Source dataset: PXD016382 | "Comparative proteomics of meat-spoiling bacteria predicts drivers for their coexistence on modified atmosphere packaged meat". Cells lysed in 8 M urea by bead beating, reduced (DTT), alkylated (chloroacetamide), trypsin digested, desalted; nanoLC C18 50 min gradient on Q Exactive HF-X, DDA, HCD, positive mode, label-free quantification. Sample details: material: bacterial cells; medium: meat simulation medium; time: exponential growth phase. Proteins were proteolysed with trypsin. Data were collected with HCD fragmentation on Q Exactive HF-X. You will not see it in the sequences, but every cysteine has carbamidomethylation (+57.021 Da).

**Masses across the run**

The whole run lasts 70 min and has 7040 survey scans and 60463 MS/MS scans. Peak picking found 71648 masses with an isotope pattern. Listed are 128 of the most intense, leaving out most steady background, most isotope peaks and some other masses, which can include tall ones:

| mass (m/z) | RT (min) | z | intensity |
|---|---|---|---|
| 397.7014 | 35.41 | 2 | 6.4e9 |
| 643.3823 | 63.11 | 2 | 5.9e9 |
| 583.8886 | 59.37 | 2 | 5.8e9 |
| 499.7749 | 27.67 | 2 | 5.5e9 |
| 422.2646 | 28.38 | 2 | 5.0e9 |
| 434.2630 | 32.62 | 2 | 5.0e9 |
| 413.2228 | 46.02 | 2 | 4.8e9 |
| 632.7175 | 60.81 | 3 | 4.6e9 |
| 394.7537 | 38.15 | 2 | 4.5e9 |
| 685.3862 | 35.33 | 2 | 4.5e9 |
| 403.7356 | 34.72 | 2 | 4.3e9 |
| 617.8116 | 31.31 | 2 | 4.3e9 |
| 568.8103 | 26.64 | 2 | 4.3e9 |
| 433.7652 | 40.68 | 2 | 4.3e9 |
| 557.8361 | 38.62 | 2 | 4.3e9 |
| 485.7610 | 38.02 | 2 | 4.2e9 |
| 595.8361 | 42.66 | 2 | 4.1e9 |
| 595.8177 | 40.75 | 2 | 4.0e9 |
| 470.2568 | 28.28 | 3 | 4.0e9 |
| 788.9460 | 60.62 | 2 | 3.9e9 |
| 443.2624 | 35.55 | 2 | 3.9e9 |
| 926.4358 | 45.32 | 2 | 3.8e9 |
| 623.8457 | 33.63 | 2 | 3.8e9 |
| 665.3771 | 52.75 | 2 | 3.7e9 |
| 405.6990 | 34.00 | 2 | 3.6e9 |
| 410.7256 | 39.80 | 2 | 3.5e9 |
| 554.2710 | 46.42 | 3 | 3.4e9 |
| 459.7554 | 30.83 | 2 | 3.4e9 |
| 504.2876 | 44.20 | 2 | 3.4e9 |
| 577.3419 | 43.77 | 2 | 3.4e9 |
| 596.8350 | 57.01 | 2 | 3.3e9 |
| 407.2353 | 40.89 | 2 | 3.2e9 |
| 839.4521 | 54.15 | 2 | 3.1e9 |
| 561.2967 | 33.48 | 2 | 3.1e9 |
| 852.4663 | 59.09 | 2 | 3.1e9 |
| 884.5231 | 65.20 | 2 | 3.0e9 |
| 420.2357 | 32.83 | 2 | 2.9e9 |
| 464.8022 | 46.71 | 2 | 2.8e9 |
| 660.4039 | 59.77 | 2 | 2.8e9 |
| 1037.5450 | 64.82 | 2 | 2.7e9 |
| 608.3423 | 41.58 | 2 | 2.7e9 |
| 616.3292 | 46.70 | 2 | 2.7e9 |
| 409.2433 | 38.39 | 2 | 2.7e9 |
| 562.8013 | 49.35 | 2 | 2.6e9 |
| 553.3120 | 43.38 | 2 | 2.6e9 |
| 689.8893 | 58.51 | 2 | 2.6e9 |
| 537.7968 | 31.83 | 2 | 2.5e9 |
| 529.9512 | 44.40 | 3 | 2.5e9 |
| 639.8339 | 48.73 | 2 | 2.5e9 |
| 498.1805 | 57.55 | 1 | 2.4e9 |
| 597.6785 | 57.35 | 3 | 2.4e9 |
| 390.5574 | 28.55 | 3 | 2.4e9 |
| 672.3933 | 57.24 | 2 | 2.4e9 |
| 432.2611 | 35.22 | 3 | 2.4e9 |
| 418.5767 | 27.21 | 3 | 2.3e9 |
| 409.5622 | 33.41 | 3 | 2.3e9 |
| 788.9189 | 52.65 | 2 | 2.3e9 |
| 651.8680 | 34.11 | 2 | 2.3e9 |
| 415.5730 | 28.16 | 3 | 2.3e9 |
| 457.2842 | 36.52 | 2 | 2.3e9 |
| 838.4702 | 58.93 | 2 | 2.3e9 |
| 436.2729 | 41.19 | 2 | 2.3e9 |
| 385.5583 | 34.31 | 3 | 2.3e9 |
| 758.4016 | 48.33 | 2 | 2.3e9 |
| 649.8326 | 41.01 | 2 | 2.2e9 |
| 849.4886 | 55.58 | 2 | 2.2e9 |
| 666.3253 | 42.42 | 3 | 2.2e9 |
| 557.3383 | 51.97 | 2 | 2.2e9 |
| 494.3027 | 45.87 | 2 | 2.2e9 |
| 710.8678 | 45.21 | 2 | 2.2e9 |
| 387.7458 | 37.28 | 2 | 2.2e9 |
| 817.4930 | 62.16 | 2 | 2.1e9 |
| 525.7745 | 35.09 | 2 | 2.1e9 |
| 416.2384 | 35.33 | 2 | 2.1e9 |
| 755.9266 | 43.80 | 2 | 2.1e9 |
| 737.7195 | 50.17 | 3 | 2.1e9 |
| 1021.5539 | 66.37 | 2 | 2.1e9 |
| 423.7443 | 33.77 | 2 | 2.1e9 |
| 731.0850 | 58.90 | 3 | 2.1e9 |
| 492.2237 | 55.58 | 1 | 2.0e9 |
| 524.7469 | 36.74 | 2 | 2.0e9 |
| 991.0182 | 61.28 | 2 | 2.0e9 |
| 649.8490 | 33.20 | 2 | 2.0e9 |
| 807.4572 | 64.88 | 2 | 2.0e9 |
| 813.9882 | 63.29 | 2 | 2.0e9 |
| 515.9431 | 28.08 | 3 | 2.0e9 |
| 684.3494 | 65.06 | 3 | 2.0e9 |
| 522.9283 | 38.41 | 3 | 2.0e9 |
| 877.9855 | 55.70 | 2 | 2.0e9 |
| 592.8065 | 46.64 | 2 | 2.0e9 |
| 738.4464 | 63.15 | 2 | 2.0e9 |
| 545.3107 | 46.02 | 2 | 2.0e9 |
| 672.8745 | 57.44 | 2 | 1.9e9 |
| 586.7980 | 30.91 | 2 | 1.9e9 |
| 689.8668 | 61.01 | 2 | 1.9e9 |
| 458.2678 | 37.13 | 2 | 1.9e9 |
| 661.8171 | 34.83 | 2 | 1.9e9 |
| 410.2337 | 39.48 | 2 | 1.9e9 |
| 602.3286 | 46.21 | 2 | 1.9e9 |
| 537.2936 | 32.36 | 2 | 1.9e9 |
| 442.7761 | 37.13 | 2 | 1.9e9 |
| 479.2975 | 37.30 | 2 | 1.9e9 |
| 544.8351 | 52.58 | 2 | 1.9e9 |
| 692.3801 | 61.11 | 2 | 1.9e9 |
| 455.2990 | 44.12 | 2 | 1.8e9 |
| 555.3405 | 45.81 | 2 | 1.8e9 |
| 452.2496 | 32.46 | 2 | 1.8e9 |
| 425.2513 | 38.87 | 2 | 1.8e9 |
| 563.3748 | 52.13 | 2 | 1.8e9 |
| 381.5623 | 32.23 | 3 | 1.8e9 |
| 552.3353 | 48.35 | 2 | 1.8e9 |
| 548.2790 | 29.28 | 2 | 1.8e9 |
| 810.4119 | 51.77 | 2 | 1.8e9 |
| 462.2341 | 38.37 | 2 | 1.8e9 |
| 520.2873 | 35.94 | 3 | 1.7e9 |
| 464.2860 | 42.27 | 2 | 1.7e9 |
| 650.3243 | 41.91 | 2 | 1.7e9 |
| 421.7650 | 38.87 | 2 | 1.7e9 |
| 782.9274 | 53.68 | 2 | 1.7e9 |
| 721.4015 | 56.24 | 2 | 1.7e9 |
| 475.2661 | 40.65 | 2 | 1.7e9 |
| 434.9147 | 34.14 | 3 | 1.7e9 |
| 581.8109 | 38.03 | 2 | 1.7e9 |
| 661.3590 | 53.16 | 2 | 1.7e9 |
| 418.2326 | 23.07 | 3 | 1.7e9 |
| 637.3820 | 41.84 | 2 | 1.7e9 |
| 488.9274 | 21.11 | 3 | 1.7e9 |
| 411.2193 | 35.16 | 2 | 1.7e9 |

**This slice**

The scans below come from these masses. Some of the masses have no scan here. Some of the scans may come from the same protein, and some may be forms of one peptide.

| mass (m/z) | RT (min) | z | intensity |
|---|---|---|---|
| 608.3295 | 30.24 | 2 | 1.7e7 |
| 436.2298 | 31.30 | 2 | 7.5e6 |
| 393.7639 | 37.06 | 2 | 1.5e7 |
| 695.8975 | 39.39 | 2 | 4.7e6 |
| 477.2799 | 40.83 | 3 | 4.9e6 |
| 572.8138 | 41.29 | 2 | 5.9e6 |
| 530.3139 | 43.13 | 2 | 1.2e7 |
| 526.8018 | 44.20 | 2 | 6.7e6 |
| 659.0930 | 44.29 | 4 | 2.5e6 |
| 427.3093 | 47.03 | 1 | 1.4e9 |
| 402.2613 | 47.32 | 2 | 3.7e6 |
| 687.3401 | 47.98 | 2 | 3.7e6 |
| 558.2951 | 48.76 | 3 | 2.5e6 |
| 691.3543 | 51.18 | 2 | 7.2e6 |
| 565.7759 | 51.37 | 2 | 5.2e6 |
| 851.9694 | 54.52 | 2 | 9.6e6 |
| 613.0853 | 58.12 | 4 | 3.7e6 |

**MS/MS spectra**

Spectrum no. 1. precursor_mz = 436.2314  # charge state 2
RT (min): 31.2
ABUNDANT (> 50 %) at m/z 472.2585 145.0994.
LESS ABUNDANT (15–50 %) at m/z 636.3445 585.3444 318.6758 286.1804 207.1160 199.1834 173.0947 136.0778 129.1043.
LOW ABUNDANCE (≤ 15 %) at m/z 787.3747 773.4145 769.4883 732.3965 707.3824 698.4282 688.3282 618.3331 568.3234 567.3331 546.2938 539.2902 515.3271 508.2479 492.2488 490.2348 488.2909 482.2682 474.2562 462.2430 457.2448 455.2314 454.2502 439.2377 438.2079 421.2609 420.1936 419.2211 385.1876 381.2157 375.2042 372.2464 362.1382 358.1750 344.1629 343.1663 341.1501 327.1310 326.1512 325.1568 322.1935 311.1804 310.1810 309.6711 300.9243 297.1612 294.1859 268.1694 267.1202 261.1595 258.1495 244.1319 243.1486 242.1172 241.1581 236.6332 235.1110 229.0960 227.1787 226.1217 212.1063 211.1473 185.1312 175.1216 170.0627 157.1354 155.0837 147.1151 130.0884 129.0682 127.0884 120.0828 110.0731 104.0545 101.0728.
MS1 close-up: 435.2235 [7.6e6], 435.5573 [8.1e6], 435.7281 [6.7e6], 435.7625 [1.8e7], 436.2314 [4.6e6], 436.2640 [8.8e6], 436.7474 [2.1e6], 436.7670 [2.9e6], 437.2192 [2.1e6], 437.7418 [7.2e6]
Proposed peptide: YAPGSTFK as its M+1 isotope
ID confidence: 0.99
Not ruled out: -
Matched peaks:
m/z 120.0828: imm. F
m/z 129.1043: y1-H2O
m/z 130.0884: y1-NH3
m/z 136.0778: imm. Y
m/z 147.1151: y1
m/z 207.1160: a2
m/z 226.1217: int(APG)
m/z 235.1110: b2
m/z 242.1172: int(PGS)
m/z 294.1859: y2
m/z 309.6711: y6-H2O++
m/z 318.6758: y6++
m/z 343.1663: int(PGST)
m/z 482.2682: y4
m/z 490.2348: int(PGSTF)
m/z 539.2902: y5
m/z 618.3331: y6-H2O
m/z 636.3445: y6
m/z 707.3824: y7

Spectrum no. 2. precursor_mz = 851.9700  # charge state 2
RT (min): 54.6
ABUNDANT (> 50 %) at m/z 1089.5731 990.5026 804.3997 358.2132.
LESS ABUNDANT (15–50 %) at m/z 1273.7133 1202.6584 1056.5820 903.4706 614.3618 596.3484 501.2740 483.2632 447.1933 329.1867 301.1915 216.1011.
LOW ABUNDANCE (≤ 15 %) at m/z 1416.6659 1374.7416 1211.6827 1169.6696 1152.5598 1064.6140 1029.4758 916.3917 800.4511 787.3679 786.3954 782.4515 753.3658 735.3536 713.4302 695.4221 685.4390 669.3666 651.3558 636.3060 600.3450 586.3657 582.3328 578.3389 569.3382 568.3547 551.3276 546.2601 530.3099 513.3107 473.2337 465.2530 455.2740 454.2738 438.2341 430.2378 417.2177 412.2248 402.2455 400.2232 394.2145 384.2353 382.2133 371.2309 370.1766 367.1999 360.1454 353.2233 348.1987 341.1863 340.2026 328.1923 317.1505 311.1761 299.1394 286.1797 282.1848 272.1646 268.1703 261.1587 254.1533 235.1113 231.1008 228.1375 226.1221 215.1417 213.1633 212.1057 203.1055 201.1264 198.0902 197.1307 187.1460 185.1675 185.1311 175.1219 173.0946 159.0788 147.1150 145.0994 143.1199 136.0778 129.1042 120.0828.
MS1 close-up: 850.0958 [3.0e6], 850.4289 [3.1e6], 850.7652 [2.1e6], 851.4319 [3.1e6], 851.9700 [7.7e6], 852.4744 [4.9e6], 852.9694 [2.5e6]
Proposed peptide: TGGLTALVSVPAYDPNK
ID confidence: 0.99
Not ruled out: -
Matched peaks:
m/z 129.1042: y1-H2O
m/z 136.0778: imm. Y
m/z 145.0994: int(TA-CO)
m/z 147.1150: y1
m/z 159.0788: b2
m/z 173.0946: int(TA)
m/z 185.1311: int(AL)
m/z 185.1675: int(LV-CO)
m/z 187.1460: int(LT-CO)
m/z 197.1307: int(VP)
m/z 198.0902: b3-H2O
m/z 212.1057: int(PN)
m/z 213.1633: int(LV)
m/z 215.1417: int(LT)
m/z 216.1011: b3
m/z 228.1375: int(GGL)
m/z 235.1113: int(AY)
m/z 254.1533: int(GLT-H2O)
m/z 261.1587: y2
m/z 268.1703: int(VPA)
m/z 272.1646: int(GLT)
m/z 286.1797: int(LTA)
m/z 301.1915: a4
m/z 311.1761: b4-H2O
m/z 329.1867: b4
m/z 340.2026: y3-H2O
m/z 341.1863: y3-NH3
m/z 358.2132: y3
m/z 412.2248: b5-H2O
m/z 430.2378: b5
m/z 447.1933: int(PAYD)
m/z 483.2632: b6-H2O
m/z 501.2740: b6
m/z 586.3657: a7
m/z 596.3484: b7-H2O
m/z 614.3618: b7
m/z 636.3060: y5
m/z 685.4390: a8
m/z 695.4221: b8-H2O
m/z 713.4302: b8
m/z 782.4515: b9-H2O
m/z 786.3954: y7-H2O
m/z 787.3679: y7-NH3
m/z 804.3997: y7
m/z 903.4706: y8
m/z 990.5026: y9
m/z 1089.5731: y10
m/z 1202.6584: y11
m/z 1374.7416: y13

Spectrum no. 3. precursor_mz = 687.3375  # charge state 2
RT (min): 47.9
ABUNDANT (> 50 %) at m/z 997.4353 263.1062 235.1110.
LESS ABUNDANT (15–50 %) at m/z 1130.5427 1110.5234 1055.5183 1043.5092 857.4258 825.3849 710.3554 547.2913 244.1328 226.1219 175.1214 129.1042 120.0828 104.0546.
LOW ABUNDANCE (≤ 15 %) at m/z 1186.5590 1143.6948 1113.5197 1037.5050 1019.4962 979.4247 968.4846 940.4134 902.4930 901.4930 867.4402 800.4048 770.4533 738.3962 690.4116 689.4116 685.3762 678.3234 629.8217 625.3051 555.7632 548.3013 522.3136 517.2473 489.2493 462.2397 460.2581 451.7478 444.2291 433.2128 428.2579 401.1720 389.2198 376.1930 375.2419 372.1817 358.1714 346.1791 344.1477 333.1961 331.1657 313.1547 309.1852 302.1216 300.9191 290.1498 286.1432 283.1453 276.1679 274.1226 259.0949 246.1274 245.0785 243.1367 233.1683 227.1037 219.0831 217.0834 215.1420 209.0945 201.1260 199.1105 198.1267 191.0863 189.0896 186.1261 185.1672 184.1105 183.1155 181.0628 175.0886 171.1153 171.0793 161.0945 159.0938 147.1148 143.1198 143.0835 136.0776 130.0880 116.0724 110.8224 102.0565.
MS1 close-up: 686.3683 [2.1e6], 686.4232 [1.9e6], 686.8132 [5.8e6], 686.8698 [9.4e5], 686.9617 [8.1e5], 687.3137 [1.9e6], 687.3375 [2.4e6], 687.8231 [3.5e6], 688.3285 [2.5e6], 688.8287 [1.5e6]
Proposed peptide: DKSWGDYFVTR
ID confidence: 0.99
Not ruled out: -
Matched peaks:
m/z 120.0828: imm. F
m/z 136.0776: imm. Y
m/z 159.0938: imm. W
m/z 175.1214: y1
m/z 226.1219: b2-H2O
m/z 227.1037: b2-NH3
m/z 244.1328: b2
m/z 276.1679: y2
m/z 313.1547: b3-H2O
m/z 331.1657: b3
m/z 375.2419: y3
m/z 489.2493: a4
m/z 517.2473: b4
m/z 522.3136: y4
m/z 629.8217: y10++
m/z 685.3762: y5
m/z 800.4048: y6
m/z 857.4258: y7
m/z 1043.5092: y8
m/z 1113.5197: y9-NH3
m/z 1130.5427: y9
Likely interfering peptide: DFLGDDYSAVDR (2+), giving b2 263.1062, y2 290.1498, b3 376.1930, y3 389.2198, b4 433.2128, y4 460.2581, y5 547.2913, y6 710.3554, y7 825.3849, y8 940.4134, y9 997.4353, y10 1110.5234

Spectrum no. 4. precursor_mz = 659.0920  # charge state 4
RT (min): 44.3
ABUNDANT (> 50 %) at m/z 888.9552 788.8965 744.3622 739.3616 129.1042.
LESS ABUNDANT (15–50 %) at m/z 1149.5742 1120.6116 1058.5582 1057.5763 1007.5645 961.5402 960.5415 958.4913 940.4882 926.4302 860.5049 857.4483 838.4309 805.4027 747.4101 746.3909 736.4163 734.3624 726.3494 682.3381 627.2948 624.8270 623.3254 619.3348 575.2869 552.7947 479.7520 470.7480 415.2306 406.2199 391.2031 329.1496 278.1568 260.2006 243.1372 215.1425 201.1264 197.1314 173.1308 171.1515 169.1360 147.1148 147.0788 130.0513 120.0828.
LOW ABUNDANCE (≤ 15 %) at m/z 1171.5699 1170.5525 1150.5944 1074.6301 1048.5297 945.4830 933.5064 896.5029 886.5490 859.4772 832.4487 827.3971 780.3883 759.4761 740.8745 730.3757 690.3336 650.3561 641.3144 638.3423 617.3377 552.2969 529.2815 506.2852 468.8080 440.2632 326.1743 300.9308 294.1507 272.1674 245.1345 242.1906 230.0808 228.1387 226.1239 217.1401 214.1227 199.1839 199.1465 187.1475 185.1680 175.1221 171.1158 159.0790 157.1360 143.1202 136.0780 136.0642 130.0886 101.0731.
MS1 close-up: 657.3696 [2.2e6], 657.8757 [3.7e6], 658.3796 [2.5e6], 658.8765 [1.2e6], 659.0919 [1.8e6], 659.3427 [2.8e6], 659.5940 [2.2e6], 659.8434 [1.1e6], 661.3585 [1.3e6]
Proposed peptide: LKGEN[Deamidated]GGSITVVNDVTDKADNVQMK
ID confidence: 0.90
Not ruled out: -
Matched peaks:
m/z 101.0731: imm. Q
m/z 129.1042: y1-H2O
m/z 130.0886: y1-NH3
m/z 147.1148: y1
m/z 230.0808: int(N[Deamidated]GG)
m/z 242.1906: b2
m/z 278.1568: y2
m/z 329.1496: int(VND)
m/z 406.2199: y3
m/z 470.7480: b10-H2O++
m/z 479.7520: b10++
m/z 529.2815: b11++
m/z 575.2869: y10++
m/z 619.3348: y5
m/z 624.8270: y11++
m/z 682.3381: y12++
m/z 726.3494: b8-H2O
m/z 734.3624: y6
m/z 739.3616: y13++
m/z 744.3622: b8
m/z 780.3883: y14-NH3++
m/z 788.8965: y14++
m/z 805.4027: y7
m/z 838.4309: y15++
m/z 857.4483: b9
m/z 888.9552: y16++
m/z 933.5064: y8
m/z 940.4882: b10-H2O
m/z 958.4913: b10
m/z 1048.5297: y9
m/z 1057.5763: b11
m/z 1149.5742: y10

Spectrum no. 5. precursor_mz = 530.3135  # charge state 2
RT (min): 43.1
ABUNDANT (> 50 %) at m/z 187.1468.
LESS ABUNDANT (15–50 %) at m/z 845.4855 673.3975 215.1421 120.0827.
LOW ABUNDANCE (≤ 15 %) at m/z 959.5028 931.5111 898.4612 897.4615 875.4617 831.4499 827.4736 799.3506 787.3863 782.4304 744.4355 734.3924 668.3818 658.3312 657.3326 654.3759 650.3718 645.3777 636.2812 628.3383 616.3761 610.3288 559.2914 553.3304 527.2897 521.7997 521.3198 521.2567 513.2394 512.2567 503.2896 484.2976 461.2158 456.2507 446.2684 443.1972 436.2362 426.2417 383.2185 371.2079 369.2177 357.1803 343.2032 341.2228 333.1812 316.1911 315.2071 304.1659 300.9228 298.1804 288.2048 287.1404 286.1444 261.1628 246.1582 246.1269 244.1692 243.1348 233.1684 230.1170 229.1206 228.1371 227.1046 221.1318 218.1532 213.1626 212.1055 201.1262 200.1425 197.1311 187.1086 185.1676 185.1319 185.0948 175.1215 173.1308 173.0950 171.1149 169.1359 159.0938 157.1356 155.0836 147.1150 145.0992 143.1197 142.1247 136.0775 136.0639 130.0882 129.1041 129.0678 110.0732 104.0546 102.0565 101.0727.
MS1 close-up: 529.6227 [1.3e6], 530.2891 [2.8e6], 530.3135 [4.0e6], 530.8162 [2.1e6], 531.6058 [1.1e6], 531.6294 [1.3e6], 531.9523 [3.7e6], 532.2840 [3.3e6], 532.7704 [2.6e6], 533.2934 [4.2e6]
Proposed peptide: TITAGIGLDAK
ID confidence: 0.99
Not ruled out: -
Matched peaks:
m/z 101.0727: int(AG-CO)
m/z 129.0678: int(AG)
m/z 129.1041: y1-H2O
m/z 130.0882: y1-NH3
m/z 143.1197: int(GI-CO)
m/z 145.0992: int(TA-CO)
m/z 147.1150: y1
m/z 155.0836: int(TA-H2O)
m/z 171.1149: int(GI)
m/z 173.0950: int(TA)
m/z 187.1468: a2
m/z 197.1311: b2-H2O
m/z 200.1425: y2-H2O
m/z 201.1262: y2-NH3
m/z 212.1055: int(TAG-H2O)
m/z 215.1421: b2
m/z 218.1532: y2
m/z 228.1371: int(GIG)
m/z 229.1206: int(LD)
m/z 230.1170: int(TAG)
m/z 286.1444: int(GLD)
m/z 298.1804: b3-H2O
m/z 316.1911: b3
m/z 333.1812: y3
m/z 341.2228: int(GIGL)
m/z 343.2032: int(ITAG)
m/z 357.1803: int(GLDA)
m/z 369.2177: b4-H2O
m/z 426.2417: b5-H2O
m/z 446.2684: y4
m/z 503.2896: y5
m/z 521.7997: prec-NH3++
m/z 616.3761: y6
m/z 673.3975: y7
m/z 744.4355: y8
m/z 827.4736: y9-H2O
m/z 845.4855: y9

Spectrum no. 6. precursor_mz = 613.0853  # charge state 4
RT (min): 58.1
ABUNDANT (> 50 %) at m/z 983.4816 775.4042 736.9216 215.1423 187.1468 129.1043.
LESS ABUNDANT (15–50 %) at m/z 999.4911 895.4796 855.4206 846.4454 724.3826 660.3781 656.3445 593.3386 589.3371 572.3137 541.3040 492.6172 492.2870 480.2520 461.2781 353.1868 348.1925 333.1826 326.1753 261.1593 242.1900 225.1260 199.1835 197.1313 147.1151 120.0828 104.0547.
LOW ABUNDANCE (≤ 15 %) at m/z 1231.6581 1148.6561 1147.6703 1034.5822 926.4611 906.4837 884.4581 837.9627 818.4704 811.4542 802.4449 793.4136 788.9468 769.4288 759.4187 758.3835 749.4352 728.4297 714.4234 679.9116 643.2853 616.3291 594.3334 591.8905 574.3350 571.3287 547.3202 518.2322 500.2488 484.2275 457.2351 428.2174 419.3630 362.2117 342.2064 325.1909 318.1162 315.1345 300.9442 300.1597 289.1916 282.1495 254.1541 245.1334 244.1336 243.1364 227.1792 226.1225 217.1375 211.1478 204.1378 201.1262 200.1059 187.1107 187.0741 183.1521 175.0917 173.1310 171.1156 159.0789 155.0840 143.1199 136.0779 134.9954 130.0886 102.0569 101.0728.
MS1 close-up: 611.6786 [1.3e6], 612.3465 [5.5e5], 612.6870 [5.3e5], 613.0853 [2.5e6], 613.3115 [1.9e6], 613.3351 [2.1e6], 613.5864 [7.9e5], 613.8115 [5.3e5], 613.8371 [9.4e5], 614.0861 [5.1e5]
Proposed peptide: KLPFGTDFKLPLDMADAQLSNK
ID confidence: 0.99
Not ruled out: -
Matched peaks:
m/z 101.0728: imm. Q
m/z 104.0547: imm. M
m/z 120.0828: imm. F
m/z 129.1043: y1-H2O
m/z 130.0886: y1-NH3
m/z 147.1151: y1
m/z 242.1900: b2
m/z 244.1336: y2-NH3
m/z 261.1593: y2
m/z 315.1345: int(DAQ)
m/z 318.1162: int(DMA)
m/z 326.1753: int(PLD)
m/z 348.1925: y3
m/z 428.2174: int(DAQL)
m/z 461.2781: y4
m/z 518.2322: int(PFGTD)
m/z 571.3287: y5-H2O
m/z 572.3137: y5-NH3
m/z 574.3350: b10++
m/z 589.3371: y5
m/z 643.2853: int(PLDMAD)
m/z 660.3781: y6
m/z 736.9216: b13++
m/z 758.3835: y7-NH3
m/z 759.4187: b7
m/z 775.4042: y7
m/z 802.4449: b14++
m/z 837.9627: b15++
m/z 846.4454: y8
m/z 895.4796: b16++
m/z 906.4837: b8
m/z 1034.5822: b9
m/z 1147.6703: b10

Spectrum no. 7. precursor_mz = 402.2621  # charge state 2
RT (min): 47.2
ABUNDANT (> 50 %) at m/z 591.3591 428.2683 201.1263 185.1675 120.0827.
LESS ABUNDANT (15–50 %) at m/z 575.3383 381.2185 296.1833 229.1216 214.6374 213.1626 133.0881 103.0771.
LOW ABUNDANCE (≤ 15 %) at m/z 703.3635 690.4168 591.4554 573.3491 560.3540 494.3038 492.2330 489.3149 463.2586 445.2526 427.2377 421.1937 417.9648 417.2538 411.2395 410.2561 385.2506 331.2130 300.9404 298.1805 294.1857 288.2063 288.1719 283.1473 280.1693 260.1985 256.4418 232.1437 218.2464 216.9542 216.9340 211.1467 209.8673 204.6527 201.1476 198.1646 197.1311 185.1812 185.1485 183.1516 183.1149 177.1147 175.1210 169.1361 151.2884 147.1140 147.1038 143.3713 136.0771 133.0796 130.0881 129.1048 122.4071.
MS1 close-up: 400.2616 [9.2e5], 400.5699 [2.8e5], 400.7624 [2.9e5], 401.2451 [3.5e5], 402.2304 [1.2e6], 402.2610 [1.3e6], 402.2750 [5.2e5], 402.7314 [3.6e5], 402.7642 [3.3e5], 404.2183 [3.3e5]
Proposed peptide: IVPLSFK
ID confidence: 0.99
Not ruled out: -
Matched peaks:
m/z 120.0827: imm. F
m/z 129.1048: y1-H2O
m/z 130.0881: y1-NH3
m/z 147.1140: y1
m/z 169.1361: int(VP-CO)
m/z 183.1149: int(LS-H2O)
m/z 183.1516: int(PL-CO)
m/z 185.1675: a2
m/z 197.1311: int(VP)
m/z 201.1263: int(LS)
m/z 211.1467: int(PL)
m/z 213.1626: b2
m/z 280.1693: int(PLS-H2O)
m/z 294.1857: y2
m/z 296.1833: y5++
m/z 298.1805: int(PLS)
m/z 381.2185: y3
m/z 445.2526: int(PLSF)
m/z 494.3038: y4
m/z 573.3491: y5-H2O
m/z 591.3591: y5

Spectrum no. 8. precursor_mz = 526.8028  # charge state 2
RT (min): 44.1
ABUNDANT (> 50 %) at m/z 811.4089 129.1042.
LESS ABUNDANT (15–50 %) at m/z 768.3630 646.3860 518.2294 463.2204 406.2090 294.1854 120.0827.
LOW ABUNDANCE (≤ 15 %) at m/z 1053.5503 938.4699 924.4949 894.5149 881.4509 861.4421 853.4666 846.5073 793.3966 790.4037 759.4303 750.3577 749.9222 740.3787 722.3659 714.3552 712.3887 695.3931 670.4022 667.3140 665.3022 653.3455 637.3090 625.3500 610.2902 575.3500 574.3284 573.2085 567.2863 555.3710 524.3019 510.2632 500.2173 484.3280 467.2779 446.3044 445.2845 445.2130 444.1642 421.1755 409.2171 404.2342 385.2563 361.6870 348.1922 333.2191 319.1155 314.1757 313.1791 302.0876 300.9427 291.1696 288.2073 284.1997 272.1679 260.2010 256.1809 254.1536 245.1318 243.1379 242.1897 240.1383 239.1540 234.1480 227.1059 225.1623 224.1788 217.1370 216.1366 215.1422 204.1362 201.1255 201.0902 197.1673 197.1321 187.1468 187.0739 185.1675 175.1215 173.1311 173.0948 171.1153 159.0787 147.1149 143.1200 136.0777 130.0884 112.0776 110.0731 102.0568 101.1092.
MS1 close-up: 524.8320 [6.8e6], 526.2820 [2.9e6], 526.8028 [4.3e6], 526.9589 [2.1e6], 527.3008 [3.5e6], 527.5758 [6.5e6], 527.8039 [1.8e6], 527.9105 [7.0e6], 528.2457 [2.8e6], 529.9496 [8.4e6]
Proposed peptide: KLPFGTDFK
ID confidence: 0.99
Not ruled out: -
Matched peaks:
m/z 101.1092: a1
m/z 120.0827: imm. F
m/z 129.1042: y1-H2O
m/z 130.0884: y1-NH3
m/z 147.1149: y1
m/z 224.1788: b2-H2O
m/z 225.1623: b2-NH3
m/z 242.1897: b2
m/z 294.1854: y2
m/z 406.2090: y7++
m/z 409.2171: y3
m/z 421.1755: int(FGTD)
m/z 510.2632: y4
m/z 518.2294: int(PFGTD)
m/z 567.2863: y5
m/z 665.3022: int(PFGTDF)
m/z 714.3552: y6
m/z 793.3966: y7-H2O
m/z 811.4089: y7
m/z 924.4949: y8

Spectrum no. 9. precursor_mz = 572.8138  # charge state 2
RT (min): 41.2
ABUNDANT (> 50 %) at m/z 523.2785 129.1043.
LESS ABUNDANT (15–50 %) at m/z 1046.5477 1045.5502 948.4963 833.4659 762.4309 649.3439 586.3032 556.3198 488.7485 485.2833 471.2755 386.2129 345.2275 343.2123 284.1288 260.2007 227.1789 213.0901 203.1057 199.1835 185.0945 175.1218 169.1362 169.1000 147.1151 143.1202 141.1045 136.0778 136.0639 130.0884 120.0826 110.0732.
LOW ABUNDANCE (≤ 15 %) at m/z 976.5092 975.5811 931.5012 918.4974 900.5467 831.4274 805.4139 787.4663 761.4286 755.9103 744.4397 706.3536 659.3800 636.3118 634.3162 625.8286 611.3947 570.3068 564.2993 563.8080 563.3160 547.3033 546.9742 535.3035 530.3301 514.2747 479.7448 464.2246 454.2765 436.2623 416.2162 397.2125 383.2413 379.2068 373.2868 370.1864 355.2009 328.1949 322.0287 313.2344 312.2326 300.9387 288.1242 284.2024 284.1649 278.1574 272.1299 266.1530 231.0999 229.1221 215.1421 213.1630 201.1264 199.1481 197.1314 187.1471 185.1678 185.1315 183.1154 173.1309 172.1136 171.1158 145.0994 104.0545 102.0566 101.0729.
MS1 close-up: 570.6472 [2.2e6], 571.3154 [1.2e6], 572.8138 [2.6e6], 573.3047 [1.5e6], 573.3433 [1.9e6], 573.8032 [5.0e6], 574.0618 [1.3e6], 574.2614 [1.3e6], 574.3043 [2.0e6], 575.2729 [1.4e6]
Proposed peptide: VPDAINGVTMK
ID confidence: 0.99
Not ruled out: -
Matched peaks:
m/z 104.0545: imm. M
m/z 129.1043: y1-H2O
m/z 130.0884: y1-NH3
m/z 147.1151: y1
m/z 169.1362: a2
m/z 197.1314: b2
m/z 278.1574: y2
m/z 284.1288: int(PDA)
m/z 284.1649: a3
m/z 379.2068: y3
m/z 397.2125: int(PDAI)
m/z 514.2747: y10-H2O++
m/z 523.2785: y10++
m/z 535.3035: y5
m/z 563.8080: prec-H2O++
m/z 564.2993: prec-NH3++
m/z 649.3439: y6
m/z 762.4309: y7
m/z 833.4659: y8
m/z 948.4963: y9
m/z 1045.5502: y10

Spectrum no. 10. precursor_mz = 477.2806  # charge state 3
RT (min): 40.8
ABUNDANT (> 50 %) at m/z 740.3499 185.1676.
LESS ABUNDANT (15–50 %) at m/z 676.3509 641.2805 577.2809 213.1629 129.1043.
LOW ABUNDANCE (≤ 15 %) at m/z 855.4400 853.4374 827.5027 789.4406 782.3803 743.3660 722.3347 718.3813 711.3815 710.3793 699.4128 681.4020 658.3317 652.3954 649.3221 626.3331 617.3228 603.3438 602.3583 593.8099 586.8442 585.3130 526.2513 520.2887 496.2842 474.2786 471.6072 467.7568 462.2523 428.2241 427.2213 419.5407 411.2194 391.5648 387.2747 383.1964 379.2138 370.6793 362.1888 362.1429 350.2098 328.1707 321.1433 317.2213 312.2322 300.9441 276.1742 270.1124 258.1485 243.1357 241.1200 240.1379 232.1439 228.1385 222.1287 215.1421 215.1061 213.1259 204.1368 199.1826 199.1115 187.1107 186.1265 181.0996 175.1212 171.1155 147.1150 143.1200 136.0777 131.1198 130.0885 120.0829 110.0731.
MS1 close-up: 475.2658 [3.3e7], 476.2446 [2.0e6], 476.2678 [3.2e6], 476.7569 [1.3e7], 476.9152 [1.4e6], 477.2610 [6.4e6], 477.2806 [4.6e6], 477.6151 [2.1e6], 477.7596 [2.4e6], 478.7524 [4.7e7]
Proposed peptide: KEPTFKPGDLIGK
ID confidence: 0.90
Not ruled out: -
Matched peaks:
m/z 120.0829: imm. F
m/z 129.1043: y1-H2O
m/z 130.0885: y1-NH3
m/z 147.1150: y1
m/z 186.1265: y2-H2O
m/z 187.1107: y2-NH3
m/z 204.1368: y2
m/z 240.1379: b2-H2O
m/z 241.1200: b2-NH3
m/z 258.1485: b2
m/z 317.2213: y3
m/z 350.2098: y7++
m/z 391.5648: y11+++
m/z 471.6072: prec-NH3+++
m/z 585.3130: b5-H2O
m/z 586.8442: y11++
m/z 602.3583: y6
m/z 681.4020: y7-H2O
m/z 699.4128: y7
m/z 827.5027: y8

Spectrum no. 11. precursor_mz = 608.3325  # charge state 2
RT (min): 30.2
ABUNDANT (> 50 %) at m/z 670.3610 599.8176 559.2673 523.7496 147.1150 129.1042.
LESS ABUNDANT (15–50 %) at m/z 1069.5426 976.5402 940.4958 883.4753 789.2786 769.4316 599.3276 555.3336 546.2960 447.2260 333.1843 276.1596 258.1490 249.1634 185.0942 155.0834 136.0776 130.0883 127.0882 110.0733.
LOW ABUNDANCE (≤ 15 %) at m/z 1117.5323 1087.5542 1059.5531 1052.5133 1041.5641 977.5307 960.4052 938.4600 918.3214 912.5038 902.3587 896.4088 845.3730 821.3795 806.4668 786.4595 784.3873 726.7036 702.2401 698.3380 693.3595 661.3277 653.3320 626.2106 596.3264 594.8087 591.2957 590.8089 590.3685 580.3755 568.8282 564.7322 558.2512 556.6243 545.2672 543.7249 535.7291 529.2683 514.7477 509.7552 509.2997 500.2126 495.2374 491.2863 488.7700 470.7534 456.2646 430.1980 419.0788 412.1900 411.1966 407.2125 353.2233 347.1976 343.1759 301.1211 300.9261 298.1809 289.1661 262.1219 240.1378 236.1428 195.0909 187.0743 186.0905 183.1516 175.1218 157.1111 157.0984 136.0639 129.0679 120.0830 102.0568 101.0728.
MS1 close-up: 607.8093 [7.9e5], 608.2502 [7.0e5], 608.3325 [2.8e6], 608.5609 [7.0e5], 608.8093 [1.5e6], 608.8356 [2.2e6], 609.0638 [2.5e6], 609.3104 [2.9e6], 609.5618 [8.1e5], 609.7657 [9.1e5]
Proposed peptide: RGEIVDVNGEK
ID confidence: 0.90
Not ruled out: -
Matched peaks:
m/z 102.0568: imm. E
m/z 129.1042: y1-H2O
m/z 130.0883: y1-NH3
m/z 147.1150: y1
m/z 258.1490: y2-H2O
m/z 276.1596: y2
m/z 301.1211: int(NGE)
m/z 333.1843: y3
m/z 343.1759: b3
m/z 430.1980: y4-NH3
m/z 447.2260: y4
m/z 456.2646: b4
m/z 470.7534: b9++
m/z 529.2683: y5-NH3
m/z 546.2960: y5
m/z 555.3336: b5
m/z 599.3276: prec-H2O++
m/z 599.8176: prec-NH3++
m/z 653.3320: b6-NH3
m/z 661.3277: y6
m/z 670.3610: b6
m/z 769.4316: b7
m/z 883.4753: b8
m/z 912.5038: a9
m/z 940.4958: b9
m/z 1052.5133: b10-NH3
m/z 1059.5531: y10
m/z 1069.5426: b10

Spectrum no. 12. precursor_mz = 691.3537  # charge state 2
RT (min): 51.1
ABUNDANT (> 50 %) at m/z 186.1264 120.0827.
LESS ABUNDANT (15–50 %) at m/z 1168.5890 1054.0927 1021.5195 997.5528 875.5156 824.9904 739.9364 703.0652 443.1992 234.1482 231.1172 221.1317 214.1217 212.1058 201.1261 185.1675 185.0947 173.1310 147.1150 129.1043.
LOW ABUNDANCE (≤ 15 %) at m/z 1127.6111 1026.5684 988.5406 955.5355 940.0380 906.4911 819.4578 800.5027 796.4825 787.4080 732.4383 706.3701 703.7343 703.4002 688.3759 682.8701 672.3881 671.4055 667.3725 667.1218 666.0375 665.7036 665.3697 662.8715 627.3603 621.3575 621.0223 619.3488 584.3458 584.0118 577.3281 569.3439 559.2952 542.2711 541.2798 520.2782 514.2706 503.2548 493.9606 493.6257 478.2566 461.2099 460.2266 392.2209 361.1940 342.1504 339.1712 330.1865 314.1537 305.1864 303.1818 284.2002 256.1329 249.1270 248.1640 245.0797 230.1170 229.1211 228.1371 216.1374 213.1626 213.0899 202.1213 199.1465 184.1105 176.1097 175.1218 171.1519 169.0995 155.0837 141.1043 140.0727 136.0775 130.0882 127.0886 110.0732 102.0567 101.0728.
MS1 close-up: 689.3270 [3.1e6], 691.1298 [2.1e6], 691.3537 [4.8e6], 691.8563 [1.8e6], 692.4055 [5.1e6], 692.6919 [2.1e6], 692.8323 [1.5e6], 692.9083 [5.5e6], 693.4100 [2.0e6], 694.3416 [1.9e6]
Proposed peptide: NVFDSLEVTETK
ID confidence: 0.99
Not ruled out: -
Matched peaks:
m/z 102.0567: imm. E
m/z 120.0827: imm. F
m/z 129.1043: y1-H2O
m/z 130.0882: y1-NH3
m/z 147.1150: y1
m/z 186.1264: a2
m/z 214.1217: b2
m/z 248.1640: y2
m/z 361.1940: b3
m/z 478.2566: y4
m/z 577.3281: y5
m/z 706.3701: y6
m/z 819.4578: y7
m/z 906.4911: y8
m/z 1021.5195: y9
m/z 1168.5890: y10

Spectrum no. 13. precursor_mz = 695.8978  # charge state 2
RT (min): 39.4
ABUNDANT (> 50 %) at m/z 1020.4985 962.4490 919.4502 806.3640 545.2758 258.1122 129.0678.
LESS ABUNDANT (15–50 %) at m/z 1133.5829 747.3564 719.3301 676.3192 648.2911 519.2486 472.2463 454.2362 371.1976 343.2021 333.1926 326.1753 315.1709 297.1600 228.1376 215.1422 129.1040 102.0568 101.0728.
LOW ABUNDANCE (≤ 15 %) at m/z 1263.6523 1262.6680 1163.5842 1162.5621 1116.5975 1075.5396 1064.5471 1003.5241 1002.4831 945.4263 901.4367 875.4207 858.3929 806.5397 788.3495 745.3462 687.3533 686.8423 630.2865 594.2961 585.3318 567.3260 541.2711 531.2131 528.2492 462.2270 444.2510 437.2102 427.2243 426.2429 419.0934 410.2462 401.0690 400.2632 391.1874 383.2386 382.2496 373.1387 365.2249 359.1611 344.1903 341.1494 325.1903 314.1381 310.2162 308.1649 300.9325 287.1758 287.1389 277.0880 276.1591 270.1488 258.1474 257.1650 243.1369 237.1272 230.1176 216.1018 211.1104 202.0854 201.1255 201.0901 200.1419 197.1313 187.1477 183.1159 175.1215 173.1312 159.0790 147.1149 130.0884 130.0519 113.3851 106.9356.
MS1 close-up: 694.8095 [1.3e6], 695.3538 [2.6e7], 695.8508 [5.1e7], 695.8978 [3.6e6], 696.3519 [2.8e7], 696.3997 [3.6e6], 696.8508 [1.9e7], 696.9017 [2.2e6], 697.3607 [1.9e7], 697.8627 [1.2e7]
Proposed peptide: KVVNNFTEALQK
ID confidence: 0.90
Not ruled out: -
Matched peaks:
m/z 130.0884: y1-NH3
m/z 147.1149: y1
m/z 258.1474: y2-NH3
m/z 310.2162: b3-NH3
m/z 1003.5241: b9
m/z 1064.5471: y9
m/z 1116.5975: b10
m/z 1163.5842: y10
m/z 1262.6680: y11

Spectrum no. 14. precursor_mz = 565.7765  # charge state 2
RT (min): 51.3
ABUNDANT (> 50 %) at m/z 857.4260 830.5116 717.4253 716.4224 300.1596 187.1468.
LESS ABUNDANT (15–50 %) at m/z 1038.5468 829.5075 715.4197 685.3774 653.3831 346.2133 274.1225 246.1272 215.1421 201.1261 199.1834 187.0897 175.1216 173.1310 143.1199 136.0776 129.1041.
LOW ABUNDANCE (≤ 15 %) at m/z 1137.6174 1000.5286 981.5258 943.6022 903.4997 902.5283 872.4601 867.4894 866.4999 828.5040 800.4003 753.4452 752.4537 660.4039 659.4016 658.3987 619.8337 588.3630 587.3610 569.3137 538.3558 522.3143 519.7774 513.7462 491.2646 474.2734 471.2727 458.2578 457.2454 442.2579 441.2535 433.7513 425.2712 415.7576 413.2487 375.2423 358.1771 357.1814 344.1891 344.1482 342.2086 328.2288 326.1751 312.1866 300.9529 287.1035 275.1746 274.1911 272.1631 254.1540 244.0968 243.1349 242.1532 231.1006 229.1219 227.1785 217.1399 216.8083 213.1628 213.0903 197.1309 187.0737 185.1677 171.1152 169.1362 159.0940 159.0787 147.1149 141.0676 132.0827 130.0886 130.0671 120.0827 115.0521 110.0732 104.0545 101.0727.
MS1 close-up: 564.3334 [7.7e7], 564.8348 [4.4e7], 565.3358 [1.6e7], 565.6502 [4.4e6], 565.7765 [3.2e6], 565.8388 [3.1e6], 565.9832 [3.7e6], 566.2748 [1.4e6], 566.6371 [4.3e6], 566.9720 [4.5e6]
Relative to scan 3, the neutral mass is about 243.12 Da lighter. Shared peaks include scan 3's y1, y3, y4, y5, y6 and y7. Shifted by that mass: that scan's b4 to 274.1225 (b2 here).
Proposed peptide: SWGDYFVTR
ID confidence: 0.75
Not ruled out: -
Matched peaks:
m/z 120.0827: imm. F
m/z 136.0776: imm. Y
m/z 159.0940: imm. W
m/z 175.1216: y1
m/z 246.1272: a2
m/z 274.1225: b2
m/z 375.2423: y3
m/z 513.7462: y8-NH3++
m/z 522.3143: y4
m/z 685.3774: y5
m/z 800.4003: y6
m/z 857.4260: y7

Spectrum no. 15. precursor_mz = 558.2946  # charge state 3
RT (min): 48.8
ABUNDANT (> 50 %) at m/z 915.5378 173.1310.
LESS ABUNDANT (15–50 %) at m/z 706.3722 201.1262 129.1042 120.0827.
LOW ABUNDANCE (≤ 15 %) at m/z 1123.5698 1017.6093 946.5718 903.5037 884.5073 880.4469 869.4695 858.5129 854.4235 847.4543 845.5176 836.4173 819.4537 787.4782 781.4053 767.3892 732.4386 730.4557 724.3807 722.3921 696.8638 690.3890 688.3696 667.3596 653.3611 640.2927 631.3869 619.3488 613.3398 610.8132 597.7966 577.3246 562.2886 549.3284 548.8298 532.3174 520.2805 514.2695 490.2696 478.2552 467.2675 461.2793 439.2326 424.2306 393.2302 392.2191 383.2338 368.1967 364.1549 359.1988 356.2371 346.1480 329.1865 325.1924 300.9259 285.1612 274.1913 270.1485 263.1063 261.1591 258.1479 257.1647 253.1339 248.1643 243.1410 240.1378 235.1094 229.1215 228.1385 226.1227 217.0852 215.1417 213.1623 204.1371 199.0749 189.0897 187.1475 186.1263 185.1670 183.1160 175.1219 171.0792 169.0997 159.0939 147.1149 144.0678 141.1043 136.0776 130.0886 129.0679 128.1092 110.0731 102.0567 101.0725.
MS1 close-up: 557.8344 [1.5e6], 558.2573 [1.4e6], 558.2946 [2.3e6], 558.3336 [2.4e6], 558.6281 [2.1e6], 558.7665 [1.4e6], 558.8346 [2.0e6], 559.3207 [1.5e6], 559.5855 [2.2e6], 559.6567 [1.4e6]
Against scan 12, the neutral mass is about 291.17 Da heavier. Shared peaks include scan 12's y1, y2, y4, y5, y6 and y7.
Proposed peptide: YKNVFDSLEVTETK
ID confidence: 0.90
Not ruled out: -
Matched peaks:
m/z 102.0567: imm. E
m/z 120.0827: imm. F
m/z 129.1042: y1-H2O
m/z 130.0886: y1-NH3
m/z 136.0776: imm. Y
m/z 147.1149: y1
m/z 248.1643: y2
m/z 359.1988: y3-H2O
m/z 478.2552: y4
m/z 577.3246: y5
m/z 688.3696: y6-H2O
m/z 706.3722: y6
m/z 767.3892: b6
m/z 819.4537: y7
m/z 836.4173: b7-H2O
m/z 854.4235: b7

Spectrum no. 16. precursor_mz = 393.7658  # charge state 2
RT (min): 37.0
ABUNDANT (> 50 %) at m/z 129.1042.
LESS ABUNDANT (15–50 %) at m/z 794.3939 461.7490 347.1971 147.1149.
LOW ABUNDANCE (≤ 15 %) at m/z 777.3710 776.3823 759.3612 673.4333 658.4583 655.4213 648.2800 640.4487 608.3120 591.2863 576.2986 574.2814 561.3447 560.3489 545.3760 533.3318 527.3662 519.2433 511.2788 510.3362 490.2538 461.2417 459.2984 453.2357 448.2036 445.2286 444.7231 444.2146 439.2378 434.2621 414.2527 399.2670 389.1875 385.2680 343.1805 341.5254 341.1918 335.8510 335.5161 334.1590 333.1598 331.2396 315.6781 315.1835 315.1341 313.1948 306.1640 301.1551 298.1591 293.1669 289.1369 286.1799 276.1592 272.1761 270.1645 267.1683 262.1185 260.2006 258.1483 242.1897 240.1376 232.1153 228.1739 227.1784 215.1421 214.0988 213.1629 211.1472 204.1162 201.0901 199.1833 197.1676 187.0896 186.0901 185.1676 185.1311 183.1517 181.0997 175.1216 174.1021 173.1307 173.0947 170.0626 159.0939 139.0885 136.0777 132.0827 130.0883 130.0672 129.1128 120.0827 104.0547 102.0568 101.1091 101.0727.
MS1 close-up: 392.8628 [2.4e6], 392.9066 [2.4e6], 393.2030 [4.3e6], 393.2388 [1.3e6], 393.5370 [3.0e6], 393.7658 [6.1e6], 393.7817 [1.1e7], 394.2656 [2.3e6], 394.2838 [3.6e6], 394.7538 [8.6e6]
Proposed peptide: ILTAQLK
ID confidence: 0.95
Not ruled out: -
Matched peaks:
m/z 101.0727: imm. Q
m/z 101.1091: imm. K
m/z 129.1042: y1-H2O
m/z 130.0883: y1-NH3
m/z 147.1149: y1
m/z 199.1833: a2
m/z 227.1784: b2
m/z 260.2006: y2
m/z 399.2670: b4
m/z 459.2984: y4
m/z 560.3489: y5
m/z 655.4213: y6-H2O
m/z 673.4333: y6
Likely interfering peptide: KLTLALK (2+), giving b2 242.1897, y3 331.2396, b5 527.3662, y5 545.3760, b6 640.4487, y6 658.4583

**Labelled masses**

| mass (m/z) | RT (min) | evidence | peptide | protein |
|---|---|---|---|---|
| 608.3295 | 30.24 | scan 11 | RGEIVDVNGEK | Penicillin-binding transpeptidase domain-containing protein (A0A1D2LX13) |
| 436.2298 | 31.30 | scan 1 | YAPGSTFK as its M+1 isotope | Penicillin-binding transpeptidase domain-containing protein (A0A1D2LX13) |
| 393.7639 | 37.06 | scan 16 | ILTAQLK | Penicillin-binding transpeptidase domain-containing protein (A0A1D2LX13) |
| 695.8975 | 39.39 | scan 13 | KVVNNFTEALQK | Penicillin-binding transpeptidase domain-containing protein (A0A1D2LX13) |
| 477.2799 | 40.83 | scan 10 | KEPTFKPGDLIGK | Penicillin-binding transpeptidase domain-containing protein (A0A1D2LX13) |
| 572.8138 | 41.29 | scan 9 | VPDAINGVTMK | Penicillin-binding transpeptidase domain-containing protein (A0A1D2LX13) |
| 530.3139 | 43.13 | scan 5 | TITAGIGLDAK | Penicillin-binding transpeptidase domain-containing protein (A0A1D2LX13) |
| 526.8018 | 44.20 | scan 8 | KLPFGTDFK | Penicillin-binding transpeptidase domain-containing protein (A0A1D2LX13) |
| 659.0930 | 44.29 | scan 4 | LKGEN[Deamidated]GGSITVVNDVTDKADNVQMK | Penicillin-binding transpeptidase domain-containing protein (A0A1D2LX13) |
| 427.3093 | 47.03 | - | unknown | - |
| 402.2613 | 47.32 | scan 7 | IVPLSFK | Penicillin-binding transpeptidase domain-containing protein (A0A1D2LX13) |
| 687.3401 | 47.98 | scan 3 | DKSWGDYFVTR | Penicillin-binding transpeptidase domain-containing protein (A0A1D2LX13) |
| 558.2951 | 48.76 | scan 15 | YKNVFDSLEVTETK | Penicillin-binding transpeptidase domain-containing protein (A0A1D2LX13) |
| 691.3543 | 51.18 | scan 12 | NVFDSLEVTETK | Penicillin-binding transpeptidase domain-containing protein (A0A1D2LX13) |
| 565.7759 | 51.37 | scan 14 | SWGDYFVTR (uncertain) | Penicillin-binding transpeptidase domain-containing protein (A0A1D2LX13), if the peptide is right |
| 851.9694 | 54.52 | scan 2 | TGGLTALVSVPAYDPNK | Penicillin-binding transpeptidase domain-containing protein (A0A1D2LX13) |
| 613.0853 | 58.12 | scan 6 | KLPFGTDFKLPLDMADAQLSNK | Penicillin-binding transpeptidase domain-containing protein (A0A1D2LX13) |

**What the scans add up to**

- Scans 1, 2, 3, 4, 5, 6, 7, 8, 9, 10, 11, 12, 13, 15 and 16: 15 peptides of Penicillin-binding transpeptidase domain-containing protein (CNY62_03105, A0A1D2LX13). These scans cover residues 44-55, 83-96, 170-180, 220-226, 240-257, 287-299, 310-334, 372-388, 417-435, 453-463 and 502-523 of its 679 residues. Scan 14 may belong here too.